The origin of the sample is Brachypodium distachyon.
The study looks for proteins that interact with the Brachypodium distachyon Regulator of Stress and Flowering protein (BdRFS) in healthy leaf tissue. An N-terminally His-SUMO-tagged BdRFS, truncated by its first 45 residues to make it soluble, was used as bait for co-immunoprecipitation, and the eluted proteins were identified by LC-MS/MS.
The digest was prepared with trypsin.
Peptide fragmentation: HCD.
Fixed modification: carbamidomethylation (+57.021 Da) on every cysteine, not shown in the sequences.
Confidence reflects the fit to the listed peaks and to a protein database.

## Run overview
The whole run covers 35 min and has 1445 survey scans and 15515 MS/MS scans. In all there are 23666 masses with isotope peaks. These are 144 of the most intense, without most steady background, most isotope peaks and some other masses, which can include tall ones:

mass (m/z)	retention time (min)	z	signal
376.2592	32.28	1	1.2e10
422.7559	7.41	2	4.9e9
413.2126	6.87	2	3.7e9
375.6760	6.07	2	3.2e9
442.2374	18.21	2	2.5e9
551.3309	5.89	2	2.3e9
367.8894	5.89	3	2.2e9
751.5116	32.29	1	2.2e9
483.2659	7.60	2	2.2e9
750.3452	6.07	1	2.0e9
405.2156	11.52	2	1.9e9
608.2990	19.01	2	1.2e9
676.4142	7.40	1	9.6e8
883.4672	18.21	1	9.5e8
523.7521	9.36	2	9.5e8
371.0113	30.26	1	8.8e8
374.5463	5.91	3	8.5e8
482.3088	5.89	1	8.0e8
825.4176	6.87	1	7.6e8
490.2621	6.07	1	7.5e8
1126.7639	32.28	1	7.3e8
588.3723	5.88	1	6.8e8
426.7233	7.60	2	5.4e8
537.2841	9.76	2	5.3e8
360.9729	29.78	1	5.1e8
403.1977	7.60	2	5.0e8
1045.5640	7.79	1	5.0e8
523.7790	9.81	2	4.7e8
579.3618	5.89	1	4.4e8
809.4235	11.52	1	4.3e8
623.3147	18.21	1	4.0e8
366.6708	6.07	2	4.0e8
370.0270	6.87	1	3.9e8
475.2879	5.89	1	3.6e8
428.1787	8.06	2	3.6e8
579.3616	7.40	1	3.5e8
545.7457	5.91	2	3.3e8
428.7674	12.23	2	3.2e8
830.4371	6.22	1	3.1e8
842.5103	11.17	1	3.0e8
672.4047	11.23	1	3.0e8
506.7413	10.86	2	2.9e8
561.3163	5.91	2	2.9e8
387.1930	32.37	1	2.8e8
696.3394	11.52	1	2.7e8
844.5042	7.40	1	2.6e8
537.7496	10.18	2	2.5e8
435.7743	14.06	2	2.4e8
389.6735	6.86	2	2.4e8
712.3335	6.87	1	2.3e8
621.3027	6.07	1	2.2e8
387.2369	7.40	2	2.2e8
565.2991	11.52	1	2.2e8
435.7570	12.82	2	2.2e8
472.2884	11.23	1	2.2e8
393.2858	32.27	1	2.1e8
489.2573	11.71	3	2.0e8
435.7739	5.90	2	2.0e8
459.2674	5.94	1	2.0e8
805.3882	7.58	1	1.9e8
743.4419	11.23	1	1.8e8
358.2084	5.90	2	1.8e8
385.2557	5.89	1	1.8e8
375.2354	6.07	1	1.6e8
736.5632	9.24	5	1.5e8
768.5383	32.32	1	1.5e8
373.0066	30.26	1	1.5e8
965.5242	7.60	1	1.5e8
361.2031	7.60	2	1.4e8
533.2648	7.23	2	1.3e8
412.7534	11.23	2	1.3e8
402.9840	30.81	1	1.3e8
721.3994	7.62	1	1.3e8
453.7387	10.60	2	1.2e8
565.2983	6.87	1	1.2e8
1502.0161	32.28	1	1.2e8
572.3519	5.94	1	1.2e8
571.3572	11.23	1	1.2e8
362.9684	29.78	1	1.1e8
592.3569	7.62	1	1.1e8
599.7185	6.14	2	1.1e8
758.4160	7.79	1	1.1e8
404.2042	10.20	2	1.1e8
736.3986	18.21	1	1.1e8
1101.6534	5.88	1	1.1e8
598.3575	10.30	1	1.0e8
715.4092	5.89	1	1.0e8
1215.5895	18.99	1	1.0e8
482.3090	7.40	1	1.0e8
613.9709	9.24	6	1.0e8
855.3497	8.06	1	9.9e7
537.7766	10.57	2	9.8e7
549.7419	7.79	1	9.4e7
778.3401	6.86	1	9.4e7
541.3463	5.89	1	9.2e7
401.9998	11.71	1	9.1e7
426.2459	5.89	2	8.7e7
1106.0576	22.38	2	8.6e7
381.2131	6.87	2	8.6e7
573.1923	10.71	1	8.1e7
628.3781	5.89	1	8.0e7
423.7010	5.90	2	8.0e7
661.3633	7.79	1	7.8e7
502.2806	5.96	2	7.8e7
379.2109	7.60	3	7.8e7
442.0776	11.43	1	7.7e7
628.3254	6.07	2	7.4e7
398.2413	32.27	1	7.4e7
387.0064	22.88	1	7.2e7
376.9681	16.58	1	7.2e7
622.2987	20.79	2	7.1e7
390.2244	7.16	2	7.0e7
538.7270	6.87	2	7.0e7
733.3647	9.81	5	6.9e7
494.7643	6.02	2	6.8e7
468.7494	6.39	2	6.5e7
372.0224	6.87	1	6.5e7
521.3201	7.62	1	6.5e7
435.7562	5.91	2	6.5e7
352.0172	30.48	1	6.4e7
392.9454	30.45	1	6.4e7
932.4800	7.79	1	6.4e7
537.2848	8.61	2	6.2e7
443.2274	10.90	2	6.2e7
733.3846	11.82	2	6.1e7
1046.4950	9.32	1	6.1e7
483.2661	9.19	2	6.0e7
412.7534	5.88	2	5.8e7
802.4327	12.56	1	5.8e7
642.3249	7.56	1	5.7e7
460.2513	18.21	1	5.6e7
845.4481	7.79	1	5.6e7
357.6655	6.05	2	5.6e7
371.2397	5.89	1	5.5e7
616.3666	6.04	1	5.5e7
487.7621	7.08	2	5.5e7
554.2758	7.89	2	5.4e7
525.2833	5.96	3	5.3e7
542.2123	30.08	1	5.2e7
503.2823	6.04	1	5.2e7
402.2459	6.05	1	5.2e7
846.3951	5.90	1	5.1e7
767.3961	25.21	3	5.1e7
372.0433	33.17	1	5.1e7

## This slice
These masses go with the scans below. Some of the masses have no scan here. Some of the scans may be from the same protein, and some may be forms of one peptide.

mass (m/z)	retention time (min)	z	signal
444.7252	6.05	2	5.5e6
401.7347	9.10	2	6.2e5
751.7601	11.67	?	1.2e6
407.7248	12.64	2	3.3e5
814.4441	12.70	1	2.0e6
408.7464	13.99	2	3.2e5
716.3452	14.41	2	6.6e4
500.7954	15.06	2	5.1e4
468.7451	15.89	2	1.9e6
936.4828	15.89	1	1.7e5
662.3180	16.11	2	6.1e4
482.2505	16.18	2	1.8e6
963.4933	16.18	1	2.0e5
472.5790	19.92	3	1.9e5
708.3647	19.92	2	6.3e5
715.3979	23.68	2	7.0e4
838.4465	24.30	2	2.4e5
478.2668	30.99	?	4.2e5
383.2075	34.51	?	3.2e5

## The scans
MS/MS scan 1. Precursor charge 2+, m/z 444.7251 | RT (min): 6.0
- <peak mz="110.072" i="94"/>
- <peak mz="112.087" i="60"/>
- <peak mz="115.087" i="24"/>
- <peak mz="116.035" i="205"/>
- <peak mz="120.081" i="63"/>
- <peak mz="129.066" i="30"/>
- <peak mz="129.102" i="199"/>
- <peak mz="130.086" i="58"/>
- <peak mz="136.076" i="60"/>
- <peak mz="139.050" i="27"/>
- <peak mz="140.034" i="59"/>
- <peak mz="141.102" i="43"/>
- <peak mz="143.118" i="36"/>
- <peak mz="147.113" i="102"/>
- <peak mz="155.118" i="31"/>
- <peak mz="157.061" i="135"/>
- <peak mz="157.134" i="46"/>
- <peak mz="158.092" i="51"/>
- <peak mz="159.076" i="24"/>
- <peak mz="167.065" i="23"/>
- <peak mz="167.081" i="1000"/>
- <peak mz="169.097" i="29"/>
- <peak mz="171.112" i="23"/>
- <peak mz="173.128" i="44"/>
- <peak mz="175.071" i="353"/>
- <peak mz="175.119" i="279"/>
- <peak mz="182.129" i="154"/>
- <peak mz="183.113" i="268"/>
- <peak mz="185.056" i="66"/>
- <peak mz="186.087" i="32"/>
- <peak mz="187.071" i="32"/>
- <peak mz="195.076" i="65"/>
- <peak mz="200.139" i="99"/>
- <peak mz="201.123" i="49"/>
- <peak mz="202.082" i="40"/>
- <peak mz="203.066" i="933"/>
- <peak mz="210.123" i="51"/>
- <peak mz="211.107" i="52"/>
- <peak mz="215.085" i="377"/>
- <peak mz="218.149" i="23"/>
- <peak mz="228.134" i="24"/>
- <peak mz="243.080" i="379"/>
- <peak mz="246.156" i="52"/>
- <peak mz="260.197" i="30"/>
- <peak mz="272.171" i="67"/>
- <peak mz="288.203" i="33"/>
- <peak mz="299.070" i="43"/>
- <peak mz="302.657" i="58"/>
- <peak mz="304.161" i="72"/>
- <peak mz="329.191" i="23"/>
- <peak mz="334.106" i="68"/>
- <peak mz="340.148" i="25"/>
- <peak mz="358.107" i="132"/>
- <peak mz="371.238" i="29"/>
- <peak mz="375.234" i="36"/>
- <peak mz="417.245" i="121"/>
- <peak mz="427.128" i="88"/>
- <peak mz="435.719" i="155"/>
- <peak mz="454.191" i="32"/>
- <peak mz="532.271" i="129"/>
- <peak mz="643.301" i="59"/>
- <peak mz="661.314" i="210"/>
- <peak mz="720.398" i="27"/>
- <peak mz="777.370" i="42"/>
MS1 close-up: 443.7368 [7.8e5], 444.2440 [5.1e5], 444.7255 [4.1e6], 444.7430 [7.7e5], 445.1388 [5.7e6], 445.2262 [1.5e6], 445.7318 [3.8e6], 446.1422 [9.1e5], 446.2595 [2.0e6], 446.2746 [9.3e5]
Assigned peaks: {"112.087": "R-NH3 immonium", "158.092": "y1-NH3", "175.119": "y1", "200.139": "a2", "210.123": "b2-H2O", "211.107": "b2-NH3", "228.134": "b2", "304.161": "y2", "340.148": "b3-NH3", "417.245": "y3", "435.719": "prec-H2O++", "454.191": "b4-H2O", "532.271": "y4", "643.301": "y5-H2O", "661.314": "y5"}
Likeliest peptide: QVEDLER (prob. 98%)
From: V-type proton ATPase subunit C (VatpC, C6ZDC2)

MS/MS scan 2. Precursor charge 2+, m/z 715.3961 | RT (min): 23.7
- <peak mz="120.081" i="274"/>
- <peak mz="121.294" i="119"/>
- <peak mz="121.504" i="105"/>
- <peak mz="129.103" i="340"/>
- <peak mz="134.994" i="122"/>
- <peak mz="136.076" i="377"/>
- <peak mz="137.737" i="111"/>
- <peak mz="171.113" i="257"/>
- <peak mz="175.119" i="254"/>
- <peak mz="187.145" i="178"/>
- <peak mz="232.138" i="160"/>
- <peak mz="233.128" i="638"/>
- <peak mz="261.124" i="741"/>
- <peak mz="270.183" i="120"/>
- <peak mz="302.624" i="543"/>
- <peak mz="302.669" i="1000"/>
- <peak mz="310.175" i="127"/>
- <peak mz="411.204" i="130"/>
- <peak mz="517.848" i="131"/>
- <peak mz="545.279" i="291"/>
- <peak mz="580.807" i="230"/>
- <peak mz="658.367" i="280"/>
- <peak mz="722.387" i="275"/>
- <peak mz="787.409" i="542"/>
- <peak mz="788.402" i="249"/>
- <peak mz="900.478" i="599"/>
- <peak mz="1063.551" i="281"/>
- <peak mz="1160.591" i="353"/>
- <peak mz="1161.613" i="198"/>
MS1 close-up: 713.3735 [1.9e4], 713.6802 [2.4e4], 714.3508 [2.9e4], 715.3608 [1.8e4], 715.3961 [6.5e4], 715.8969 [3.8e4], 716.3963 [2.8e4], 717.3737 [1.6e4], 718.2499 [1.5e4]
Assigned peaks: {"136.076": "Y immonium", "171.113": "b2", "175.119": "y1", "232.138": "y2", "233.128": "internal-PY-CO", "261.124": "internal-PY", "270.183": "b3", "545.279": "y5", "580.807": "y10++", "658.367": "y6", "787.409": "y7", "900.478": "y8", "1063.551": "y9", "1160.591": "y10"}
Likeliest peptide: LGVPYIELNAQGR (prob. 99%)
From: Intron-binding protein aquarius (LOC100828122, I1H4Y2)

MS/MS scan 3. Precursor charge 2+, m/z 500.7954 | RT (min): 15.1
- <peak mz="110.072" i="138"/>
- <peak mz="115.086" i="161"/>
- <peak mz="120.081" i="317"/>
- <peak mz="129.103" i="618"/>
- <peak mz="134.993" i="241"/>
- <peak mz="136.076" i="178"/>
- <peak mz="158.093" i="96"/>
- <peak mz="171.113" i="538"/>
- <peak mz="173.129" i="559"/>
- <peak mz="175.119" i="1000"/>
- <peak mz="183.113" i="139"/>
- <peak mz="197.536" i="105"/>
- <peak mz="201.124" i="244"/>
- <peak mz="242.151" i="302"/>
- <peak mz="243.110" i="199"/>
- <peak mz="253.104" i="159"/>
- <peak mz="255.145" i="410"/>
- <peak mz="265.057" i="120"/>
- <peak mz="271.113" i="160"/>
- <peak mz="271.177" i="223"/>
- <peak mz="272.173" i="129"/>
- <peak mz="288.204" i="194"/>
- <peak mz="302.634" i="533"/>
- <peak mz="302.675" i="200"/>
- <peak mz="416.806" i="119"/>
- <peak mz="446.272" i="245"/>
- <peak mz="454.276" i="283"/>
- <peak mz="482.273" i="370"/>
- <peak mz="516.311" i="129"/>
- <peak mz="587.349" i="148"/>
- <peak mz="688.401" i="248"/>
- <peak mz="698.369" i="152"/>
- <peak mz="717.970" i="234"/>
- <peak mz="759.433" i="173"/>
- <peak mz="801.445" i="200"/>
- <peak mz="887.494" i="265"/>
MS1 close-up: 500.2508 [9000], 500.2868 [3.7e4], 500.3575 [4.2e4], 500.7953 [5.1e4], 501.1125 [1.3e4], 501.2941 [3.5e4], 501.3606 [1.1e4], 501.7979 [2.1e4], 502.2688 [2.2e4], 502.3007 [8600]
Assigned peaks: {"158.093": "y1-NH3", "171.113": "b2", "175.119": "y1", "242.151": "b3", "516.311": "y4", "587.349": "y5", "688.401": "y6", "759.433": "y7", "887.494": "y9"}
Likeliest peptide: IGAATALEVR (prob. 98%)
From: Beta-glucosidase (LOC100845030, A0A0Q3GQG2)

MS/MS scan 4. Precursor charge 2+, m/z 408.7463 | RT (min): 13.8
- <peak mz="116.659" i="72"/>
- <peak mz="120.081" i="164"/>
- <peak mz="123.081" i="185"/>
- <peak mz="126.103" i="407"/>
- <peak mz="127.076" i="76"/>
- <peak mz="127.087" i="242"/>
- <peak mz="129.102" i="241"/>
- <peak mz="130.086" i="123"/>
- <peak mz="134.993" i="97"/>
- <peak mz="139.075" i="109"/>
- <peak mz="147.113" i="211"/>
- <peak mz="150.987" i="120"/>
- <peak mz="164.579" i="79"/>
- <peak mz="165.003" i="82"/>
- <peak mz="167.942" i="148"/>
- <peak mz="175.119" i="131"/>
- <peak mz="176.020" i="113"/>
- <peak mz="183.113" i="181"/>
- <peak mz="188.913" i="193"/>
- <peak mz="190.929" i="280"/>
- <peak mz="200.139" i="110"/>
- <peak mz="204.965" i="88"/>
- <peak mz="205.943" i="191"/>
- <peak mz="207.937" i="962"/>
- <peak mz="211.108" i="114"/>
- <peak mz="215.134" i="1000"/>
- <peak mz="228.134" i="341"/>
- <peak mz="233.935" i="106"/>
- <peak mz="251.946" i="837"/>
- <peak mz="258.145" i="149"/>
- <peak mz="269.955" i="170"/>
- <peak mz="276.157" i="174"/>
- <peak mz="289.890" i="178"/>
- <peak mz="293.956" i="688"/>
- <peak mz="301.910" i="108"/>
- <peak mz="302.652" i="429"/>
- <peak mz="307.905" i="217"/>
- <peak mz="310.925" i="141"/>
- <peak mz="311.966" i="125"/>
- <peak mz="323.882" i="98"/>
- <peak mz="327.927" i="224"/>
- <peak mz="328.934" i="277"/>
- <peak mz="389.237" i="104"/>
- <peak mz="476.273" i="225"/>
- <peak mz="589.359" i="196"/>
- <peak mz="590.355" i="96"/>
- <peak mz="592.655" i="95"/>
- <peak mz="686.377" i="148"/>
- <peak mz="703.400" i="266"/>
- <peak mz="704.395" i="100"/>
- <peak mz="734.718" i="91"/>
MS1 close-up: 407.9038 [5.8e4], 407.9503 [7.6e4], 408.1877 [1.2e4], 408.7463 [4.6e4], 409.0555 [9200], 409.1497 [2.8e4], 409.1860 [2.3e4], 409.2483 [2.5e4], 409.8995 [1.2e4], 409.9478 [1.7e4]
Assigned peaks: {"129.102": "y1-H2O", "130.086": "y1-NH3", "147.113": "y1", "200.139": "a2", "211.108": "b2-NH3", "228.134": "b2", "258.145": "y2-H2O", "276.157": "y2", "389.237": "y3", "476.273": "y4", "589.359": "y5", "686.377": "y6-NH3", "703.400": "y6"}
Likeliest peptide: LNISIEK (prob. 50%) / INISIEK (prob. 50%)
The sequence fits with Ile and with Leu.
From: Small ribosomal subunit protein uS3c (rps3, B3TN88)

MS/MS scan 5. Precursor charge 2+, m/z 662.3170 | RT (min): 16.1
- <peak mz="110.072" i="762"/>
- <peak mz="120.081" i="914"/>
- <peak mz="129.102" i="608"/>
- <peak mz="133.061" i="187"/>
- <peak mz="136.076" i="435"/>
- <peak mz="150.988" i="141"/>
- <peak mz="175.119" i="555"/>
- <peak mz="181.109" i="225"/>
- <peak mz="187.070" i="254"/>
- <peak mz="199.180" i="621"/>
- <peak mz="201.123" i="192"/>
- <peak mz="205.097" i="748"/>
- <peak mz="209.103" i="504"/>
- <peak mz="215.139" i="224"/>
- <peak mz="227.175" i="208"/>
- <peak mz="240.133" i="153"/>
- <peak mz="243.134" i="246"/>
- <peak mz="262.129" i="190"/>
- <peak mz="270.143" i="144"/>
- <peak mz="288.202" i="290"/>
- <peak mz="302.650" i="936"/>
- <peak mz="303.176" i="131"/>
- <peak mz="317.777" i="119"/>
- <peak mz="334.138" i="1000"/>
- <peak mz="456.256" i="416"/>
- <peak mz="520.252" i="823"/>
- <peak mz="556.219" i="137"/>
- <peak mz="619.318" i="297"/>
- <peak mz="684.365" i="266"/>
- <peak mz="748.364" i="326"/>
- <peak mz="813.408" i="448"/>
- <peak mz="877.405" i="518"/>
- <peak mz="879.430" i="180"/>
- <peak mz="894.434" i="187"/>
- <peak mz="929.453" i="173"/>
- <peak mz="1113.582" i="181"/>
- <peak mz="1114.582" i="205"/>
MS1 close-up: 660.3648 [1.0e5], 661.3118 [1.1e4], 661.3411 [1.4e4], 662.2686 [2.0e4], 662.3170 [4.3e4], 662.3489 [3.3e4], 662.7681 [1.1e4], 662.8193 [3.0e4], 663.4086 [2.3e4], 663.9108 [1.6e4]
Assigned peaks: no ion series assigned
Likeliest peptide: no reliable match

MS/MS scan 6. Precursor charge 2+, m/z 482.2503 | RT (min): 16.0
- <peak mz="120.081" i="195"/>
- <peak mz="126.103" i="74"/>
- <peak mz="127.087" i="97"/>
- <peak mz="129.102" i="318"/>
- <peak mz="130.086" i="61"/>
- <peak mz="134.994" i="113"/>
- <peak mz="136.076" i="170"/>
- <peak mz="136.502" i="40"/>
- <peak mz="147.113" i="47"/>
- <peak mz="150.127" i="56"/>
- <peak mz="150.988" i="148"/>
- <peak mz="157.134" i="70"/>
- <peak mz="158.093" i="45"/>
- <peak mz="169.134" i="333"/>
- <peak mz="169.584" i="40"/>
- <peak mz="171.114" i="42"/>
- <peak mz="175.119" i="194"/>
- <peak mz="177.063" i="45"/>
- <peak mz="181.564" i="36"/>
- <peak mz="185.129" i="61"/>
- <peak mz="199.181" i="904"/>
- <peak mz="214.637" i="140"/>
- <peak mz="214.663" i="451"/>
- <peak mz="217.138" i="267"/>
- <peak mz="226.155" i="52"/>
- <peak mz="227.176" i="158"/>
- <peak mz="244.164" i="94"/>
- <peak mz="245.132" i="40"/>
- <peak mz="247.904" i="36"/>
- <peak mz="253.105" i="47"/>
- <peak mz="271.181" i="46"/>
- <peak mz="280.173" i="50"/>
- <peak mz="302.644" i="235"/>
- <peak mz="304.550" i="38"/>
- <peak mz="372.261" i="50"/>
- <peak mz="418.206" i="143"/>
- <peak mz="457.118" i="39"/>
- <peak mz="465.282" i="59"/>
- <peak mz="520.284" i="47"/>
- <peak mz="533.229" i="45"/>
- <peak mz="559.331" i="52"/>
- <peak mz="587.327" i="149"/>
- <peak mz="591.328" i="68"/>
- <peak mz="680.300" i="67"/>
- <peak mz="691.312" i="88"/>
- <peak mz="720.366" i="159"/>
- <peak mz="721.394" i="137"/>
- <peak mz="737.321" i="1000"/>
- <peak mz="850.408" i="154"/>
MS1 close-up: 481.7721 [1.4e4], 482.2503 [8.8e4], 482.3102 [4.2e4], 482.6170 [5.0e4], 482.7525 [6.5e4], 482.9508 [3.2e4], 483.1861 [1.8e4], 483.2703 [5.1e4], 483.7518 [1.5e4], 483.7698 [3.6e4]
Assigned peaks: {"120.081": "F immonium", "158.093": "y1-NH3", "171.114": "internal-IG", "175.119": "y1", "199.181": "a2", "227.176": "b2", "418.206": "y3", "533.229": "y4", "680.300": "y5", "737.321": "y6", "850.408": "y7"}
Likeliest peptide: IIGFDNT(fo)R (prob. 90%)
From: Ribulose bisphosphate carboxylase small subunit, chloroplastic (LOC100840557, I1IIT7)

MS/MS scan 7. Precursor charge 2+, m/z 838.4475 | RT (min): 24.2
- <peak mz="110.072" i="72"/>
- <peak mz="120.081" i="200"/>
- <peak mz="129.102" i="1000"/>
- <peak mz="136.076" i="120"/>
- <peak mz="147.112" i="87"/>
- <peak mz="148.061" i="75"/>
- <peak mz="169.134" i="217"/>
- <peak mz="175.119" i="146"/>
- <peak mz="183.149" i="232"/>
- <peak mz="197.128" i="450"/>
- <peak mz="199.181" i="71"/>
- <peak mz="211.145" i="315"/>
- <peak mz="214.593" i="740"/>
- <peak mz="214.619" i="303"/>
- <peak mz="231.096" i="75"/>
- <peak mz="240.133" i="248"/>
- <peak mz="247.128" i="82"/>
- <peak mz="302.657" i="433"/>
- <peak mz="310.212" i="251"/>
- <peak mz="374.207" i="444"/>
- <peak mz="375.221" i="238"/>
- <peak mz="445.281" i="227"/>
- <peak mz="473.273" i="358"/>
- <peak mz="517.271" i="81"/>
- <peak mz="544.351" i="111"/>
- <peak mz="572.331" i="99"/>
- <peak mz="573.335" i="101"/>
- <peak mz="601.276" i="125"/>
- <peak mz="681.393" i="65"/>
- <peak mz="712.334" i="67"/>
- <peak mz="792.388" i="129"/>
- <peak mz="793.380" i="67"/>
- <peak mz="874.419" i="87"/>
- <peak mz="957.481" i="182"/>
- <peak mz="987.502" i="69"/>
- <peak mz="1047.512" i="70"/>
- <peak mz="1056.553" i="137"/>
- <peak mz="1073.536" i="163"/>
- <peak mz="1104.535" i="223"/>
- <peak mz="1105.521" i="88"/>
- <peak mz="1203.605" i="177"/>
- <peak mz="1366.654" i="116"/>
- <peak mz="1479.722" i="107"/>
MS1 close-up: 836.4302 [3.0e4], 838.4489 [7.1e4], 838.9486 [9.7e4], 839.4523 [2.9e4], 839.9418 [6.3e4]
Assigned peaks: {"136.076": "Y immonium", "148.061": "y1", "169.134": "a2", "197.128": "b2", "247.128": "y2", "310.212": "b3", "374.207": "internal-PLY", "375.221": "y3", "445.281": "a4", "473.273": "b4", "572.331": "b5", "1047.512": "y9", "1073.536": "b10", "1104.535": "y10", "1203.605": "y11", "1366.654": "y12", "1479.722": "y13"}
Likeliest peptide: VPLYVGSVEEVEKVE (prob. 99%)
From: Fructose-1,6-bisphosphatase, chloroplastic (LOC100840857, A0A2K2DTT5)

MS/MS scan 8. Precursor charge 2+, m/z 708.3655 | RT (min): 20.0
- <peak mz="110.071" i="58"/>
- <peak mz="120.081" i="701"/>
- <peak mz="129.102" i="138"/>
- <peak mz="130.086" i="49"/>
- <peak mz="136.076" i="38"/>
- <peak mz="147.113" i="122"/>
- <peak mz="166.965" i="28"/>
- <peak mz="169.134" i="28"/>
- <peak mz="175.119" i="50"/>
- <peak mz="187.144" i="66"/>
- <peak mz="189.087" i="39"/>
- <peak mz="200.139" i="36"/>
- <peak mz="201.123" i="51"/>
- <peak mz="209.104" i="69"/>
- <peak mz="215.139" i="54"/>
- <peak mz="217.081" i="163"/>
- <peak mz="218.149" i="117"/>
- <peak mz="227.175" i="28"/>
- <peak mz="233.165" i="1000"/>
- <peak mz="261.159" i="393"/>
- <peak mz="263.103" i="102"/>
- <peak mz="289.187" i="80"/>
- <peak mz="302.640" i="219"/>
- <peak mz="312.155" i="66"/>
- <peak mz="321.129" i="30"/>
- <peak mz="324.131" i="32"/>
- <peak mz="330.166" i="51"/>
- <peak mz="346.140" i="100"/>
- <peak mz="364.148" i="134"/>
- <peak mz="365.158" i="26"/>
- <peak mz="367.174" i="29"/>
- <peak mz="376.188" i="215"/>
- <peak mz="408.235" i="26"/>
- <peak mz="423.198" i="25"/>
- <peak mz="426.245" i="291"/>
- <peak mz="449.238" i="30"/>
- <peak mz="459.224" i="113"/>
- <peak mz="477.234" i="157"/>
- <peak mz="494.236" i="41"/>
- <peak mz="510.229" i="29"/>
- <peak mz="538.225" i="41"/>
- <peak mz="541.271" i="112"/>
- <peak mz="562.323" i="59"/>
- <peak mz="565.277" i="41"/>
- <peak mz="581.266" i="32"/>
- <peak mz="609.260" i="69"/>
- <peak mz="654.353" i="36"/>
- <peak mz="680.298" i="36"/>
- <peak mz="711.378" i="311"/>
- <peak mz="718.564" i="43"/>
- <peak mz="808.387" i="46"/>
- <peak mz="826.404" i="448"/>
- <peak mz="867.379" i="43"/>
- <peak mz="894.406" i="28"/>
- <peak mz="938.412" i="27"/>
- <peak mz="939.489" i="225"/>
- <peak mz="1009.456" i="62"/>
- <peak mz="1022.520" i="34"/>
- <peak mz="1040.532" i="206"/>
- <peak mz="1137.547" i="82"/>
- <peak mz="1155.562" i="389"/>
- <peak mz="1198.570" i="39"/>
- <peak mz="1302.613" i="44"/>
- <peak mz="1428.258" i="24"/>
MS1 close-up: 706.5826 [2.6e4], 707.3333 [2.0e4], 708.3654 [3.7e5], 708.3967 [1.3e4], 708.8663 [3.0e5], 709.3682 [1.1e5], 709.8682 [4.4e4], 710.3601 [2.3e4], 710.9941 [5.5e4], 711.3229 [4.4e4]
Assigned peaks: {"110.071": "H immonium", "120.081": "F immonium", "129.102": "y1-H2O", "130.086": "y1-NH3", "147.113": "y1", "187.144": "internal-TL-CO", "189.087": "internal-DT-CO", "200.139": "y2-H2O", "201.123": "y2-NH3", "209.104": "internal-HA", "215.139": "internal-TL", "217.081": "internal-DT", "218.149": "y2", "233.165": "a2", "261.159": "b2", "263.103": "internal-FD", "289.187": "y3", "312.155": "internal-DTL-H2O", "324.131": "internal-DHA", "330.166": "internal-DTL", "346.140": "internal-FDT-H2O", "364.148": "internal-FDT", "376.188": "b3", "408.235": "y4-H2O", "423.198": "internal-GLDH", "426.245": "y4", "449.238": "a4", "459.224": "b4-H2O", "477.234": "b4", "541.271": "y5", "654.353": "y6", "711.378": "y7", "808.387": "y8-H2O", "826.404": "y8", "939.489": "y9", "1022.520": "y10-H2O", "1040.532": "y10", "1137.547": "y11-H2O", "1155.562": "y11", "1198.570": "b11"}
Likeliest peptide: LFDTLDGLDHAAK (prob. 99%)
From: Oxygen-evolving enhancer protein 3, chloroplastic (BRADI_1g25430v3, A0A2K2DL07)

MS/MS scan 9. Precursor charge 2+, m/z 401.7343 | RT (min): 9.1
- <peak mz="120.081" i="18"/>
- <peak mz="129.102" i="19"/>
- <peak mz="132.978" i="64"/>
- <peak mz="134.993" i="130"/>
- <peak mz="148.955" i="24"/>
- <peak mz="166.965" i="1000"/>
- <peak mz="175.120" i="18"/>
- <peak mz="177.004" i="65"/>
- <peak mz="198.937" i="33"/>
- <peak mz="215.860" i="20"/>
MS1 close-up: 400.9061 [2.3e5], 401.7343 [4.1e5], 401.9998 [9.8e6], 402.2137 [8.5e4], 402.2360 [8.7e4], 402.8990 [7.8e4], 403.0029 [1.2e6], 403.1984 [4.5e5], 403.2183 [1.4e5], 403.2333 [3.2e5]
Assigned peaks: {"175.120": "y1"}
Likeliest peptide: VNAMLVR (prob. 60%)
From: Intron-binding protein aquarius (LOC100828122, I1H4Y2), if the peptide is right

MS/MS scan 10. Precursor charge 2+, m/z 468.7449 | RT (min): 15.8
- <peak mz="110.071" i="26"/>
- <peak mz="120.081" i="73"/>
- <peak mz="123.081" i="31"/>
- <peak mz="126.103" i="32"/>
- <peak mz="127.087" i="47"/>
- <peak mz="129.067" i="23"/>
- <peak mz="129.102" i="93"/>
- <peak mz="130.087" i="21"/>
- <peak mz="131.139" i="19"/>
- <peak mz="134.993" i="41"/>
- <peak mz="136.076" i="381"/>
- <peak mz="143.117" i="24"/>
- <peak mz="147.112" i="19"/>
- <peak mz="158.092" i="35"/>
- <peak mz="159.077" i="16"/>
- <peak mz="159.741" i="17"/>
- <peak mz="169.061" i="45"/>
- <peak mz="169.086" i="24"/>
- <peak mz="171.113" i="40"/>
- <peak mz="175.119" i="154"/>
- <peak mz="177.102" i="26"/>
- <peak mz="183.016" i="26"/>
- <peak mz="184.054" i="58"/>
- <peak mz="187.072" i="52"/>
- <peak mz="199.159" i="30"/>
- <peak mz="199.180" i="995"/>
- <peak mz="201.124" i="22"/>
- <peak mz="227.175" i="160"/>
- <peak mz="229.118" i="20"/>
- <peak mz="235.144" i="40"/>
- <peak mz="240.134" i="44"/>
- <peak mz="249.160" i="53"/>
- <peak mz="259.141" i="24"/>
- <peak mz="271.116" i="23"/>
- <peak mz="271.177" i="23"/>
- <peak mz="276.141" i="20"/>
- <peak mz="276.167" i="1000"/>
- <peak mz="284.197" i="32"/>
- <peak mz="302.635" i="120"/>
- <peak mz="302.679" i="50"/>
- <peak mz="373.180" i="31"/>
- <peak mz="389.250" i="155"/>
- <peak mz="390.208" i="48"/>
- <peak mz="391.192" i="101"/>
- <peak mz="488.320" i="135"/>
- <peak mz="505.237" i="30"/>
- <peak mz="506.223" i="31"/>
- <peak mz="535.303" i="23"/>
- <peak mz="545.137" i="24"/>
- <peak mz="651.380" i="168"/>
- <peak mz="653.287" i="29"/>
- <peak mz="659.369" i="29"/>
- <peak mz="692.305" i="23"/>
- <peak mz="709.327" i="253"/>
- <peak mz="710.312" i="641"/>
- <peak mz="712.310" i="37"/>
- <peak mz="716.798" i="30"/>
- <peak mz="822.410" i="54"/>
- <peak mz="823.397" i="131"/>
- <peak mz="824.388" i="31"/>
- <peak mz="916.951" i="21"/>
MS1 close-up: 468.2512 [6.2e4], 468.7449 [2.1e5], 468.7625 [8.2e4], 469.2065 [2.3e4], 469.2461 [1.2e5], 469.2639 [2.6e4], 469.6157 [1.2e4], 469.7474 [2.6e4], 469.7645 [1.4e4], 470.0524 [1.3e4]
Compared with scan 6, the neutral mass is about 27.01 Da lighter. Recurring here: scan 6's b2 and y1. Shifted by that mass: that scan's y3 to 391.192, y4 to 506.223, y5 to 653.287, y6 to 710.312, y7 to 823.397.
Assigned peaks: {"120.081": "F immonium", "143.117": "internal-IG-CO", "158.092": "y1-NH3", "171.113": "internal-IG", "175.119": "y1", "199.180": "a2", "227.175": "b2", "259.141": "y2-NH3", "276.167": "y2", "284.197": "b3", "373.180": "y3-H2O", "391.192": "y3", "506.223": "y4", "653.287": "y5", "692.305": "y6-H2O", "710.312": "y6", "823.397": "y7"}
Likeliest peptide: IIGFDN(deam)TR (prob. 99%)
From: Ribulose bisphosphate carboxylase small subunit, chloroplastic (LOC100840557, I1IIT7)

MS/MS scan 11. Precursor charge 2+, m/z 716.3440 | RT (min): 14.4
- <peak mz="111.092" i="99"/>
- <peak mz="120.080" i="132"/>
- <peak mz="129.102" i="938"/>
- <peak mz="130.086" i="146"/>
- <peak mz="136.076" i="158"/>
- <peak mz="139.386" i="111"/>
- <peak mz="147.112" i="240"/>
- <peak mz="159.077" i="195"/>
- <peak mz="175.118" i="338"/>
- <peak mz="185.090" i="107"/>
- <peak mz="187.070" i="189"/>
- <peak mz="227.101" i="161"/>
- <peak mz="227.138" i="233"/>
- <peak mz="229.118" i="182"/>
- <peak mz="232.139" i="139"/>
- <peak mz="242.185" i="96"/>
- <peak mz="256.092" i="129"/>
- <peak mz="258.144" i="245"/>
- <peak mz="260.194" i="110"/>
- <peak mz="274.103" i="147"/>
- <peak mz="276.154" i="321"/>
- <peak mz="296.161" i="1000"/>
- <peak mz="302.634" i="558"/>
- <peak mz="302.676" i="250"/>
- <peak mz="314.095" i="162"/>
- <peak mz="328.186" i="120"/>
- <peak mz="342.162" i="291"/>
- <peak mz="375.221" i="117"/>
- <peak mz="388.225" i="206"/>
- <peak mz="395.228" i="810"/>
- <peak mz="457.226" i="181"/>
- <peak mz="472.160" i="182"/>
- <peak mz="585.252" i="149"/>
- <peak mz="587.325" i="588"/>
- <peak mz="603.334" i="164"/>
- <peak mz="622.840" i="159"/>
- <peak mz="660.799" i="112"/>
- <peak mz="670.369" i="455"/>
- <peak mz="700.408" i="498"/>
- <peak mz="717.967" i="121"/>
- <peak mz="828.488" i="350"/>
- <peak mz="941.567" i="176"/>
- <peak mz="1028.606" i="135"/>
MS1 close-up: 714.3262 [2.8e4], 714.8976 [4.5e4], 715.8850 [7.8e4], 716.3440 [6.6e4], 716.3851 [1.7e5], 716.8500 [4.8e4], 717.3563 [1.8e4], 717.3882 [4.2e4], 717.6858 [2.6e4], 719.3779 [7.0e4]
Assigned peaks: no ion series assigned
Likeliest peptide: no confident match

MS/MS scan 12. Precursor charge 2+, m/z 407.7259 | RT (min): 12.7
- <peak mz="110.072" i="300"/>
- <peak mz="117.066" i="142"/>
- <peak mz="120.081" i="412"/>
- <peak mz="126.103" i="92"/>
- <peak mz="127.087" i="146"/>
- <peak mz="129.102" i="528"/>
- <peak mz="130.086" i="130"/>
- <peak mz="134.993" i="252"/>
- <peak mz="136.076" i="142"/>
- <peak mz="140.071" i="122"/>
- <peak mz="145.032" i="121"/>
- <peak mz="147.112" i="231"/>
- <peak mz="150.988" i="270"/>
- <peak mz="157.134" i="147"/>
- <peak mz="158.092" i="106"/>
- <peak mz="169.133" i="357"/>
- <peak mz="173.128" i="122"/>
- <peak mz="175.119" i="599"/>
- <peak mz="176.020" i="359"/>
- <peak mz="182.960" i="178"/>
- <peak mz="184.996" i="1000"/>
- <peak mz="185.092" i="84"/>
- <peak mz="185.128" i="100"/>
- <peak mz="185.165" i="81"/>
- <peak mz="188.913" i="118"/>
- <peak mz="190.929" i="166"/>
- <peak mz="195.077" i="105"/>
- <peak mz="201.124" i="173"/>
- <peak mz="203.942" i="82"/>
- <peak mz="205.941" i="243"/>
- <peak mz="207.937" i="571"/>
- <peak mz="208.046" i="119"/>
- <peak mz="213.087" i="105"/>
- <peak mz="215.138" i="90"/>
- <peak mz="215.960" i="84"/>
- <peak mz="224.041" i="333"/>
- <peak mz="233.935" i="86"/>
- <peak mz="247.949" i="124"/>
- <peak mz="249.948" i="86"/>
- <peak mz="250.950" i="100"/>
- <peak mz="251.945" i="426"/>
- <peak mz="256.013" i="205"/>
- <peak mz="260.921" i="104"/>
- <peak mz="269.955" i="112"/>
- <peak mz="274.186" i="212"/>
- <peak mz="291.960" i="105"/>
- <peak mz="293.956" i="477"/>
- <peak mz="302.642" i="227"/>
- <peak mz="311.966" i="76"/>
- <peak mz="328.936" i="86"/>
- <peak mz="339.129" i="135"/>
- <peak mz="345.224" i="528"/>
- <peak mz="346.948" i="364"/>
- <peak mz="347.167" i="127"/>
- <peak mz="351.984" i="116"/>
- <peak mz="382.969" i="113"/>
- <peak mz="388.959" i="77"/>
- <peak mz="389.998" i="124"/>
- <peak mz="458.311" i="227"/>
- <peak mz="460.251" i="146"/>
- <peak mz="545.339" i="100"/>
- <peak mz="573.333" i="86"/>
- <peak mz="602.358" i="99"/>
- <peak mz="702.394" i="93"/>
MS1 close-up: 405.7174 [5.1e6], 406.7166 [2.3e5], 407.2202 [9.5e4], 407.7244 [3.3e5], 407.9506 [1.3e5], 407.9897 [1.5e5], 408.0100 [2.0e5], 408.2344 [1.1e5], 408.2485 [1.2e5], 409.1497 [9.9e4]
Assigned peaks: {"158.092": "y1-NH3", "175.119": "y1", "185.092": "a2", "195.077": "b2-H2O", "213.087": "b2", "274.186": "y2", "339.129": "b4-H2O", "345.224": "y3", "458.311": "y4", "545.339": "y5", "602.358": "y6"}
Likeliest peptide: (pyro)-QTGSLAVR (prob. 99%)
From: V-type proton ATPase subunit C (VatpC, C6ZDC2)

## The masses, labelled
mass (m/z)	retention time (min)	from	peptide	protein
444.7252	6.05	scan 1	QVEDLER	VatpC
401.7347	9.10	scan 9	VNAMLVR (uncertain)	Intron-binding protein aquarius (I1H4Y2), if the peptide is right
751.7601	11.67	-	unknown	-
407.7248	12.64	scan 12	(pyro)-QTGSLAVR	VatpC
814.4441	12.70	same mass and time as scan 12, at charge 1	(pyro)-QTGSLAVR	VatpC
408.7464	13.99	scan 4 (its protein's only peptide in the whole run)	LNISIEK (I or L uncertain)	rps3 (rests on one peptide)
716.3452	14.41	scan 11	unknown	-
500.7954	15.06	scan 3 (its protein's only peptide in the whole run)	IGAATALEVR	Beta-glucosidase (A0A0Q3GQG2) (rests on one peptide)
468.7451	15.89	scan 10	IIGFDN(deam)TR	Ribulose bisphosphate carboxylase small subunit, chloroplastic (I1IIT7)
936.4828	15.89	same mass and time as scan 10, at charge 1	IIGFDN(deam)TR	Ribulose bisphosphate carboxylase small subunit, chloroplastic (I1IIT7)
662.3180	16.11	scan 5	unknown	-
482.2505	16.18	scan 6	IIGFDNT(fo)R	Ribulose bisphosphate carboxylase small subunit, chloroplastic (I1IIT7)
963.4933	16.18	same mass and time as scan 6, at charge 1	IIGFDNT(fo)R	Ribulose bisphosphate carboxylase small subunit, chloroplastic (I1IIT7)
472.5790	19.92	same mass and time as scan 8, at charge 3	LFDTLDGLDHAAK	Oxygen-evolving enhancer protein 3, chloroplastic (A0A2K2DL07)
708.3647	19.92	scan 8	LFDTLDGLDHAAK	Oxygen-evolving enhancer protein 3, chloroplastic (A0A2K2DL07)
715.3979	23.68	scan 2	LGVPYIELNAQGR	Intron-binding protein aquarius (I1H4Y2)
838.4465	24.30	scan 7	VPLYVGSVEEVEKVE	Fructose-1,6-bisphosphatase, chloroplastic (A0A2K2DTT5)
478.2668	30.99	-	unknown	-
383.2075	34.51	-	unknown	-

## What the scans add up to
- Scans 1 and 12: 2 peptides of V-type proton ATPase subunit C (VatpC, C6ZDC2). These scans cover residues 83-89 and 164-171 of its 382 residues.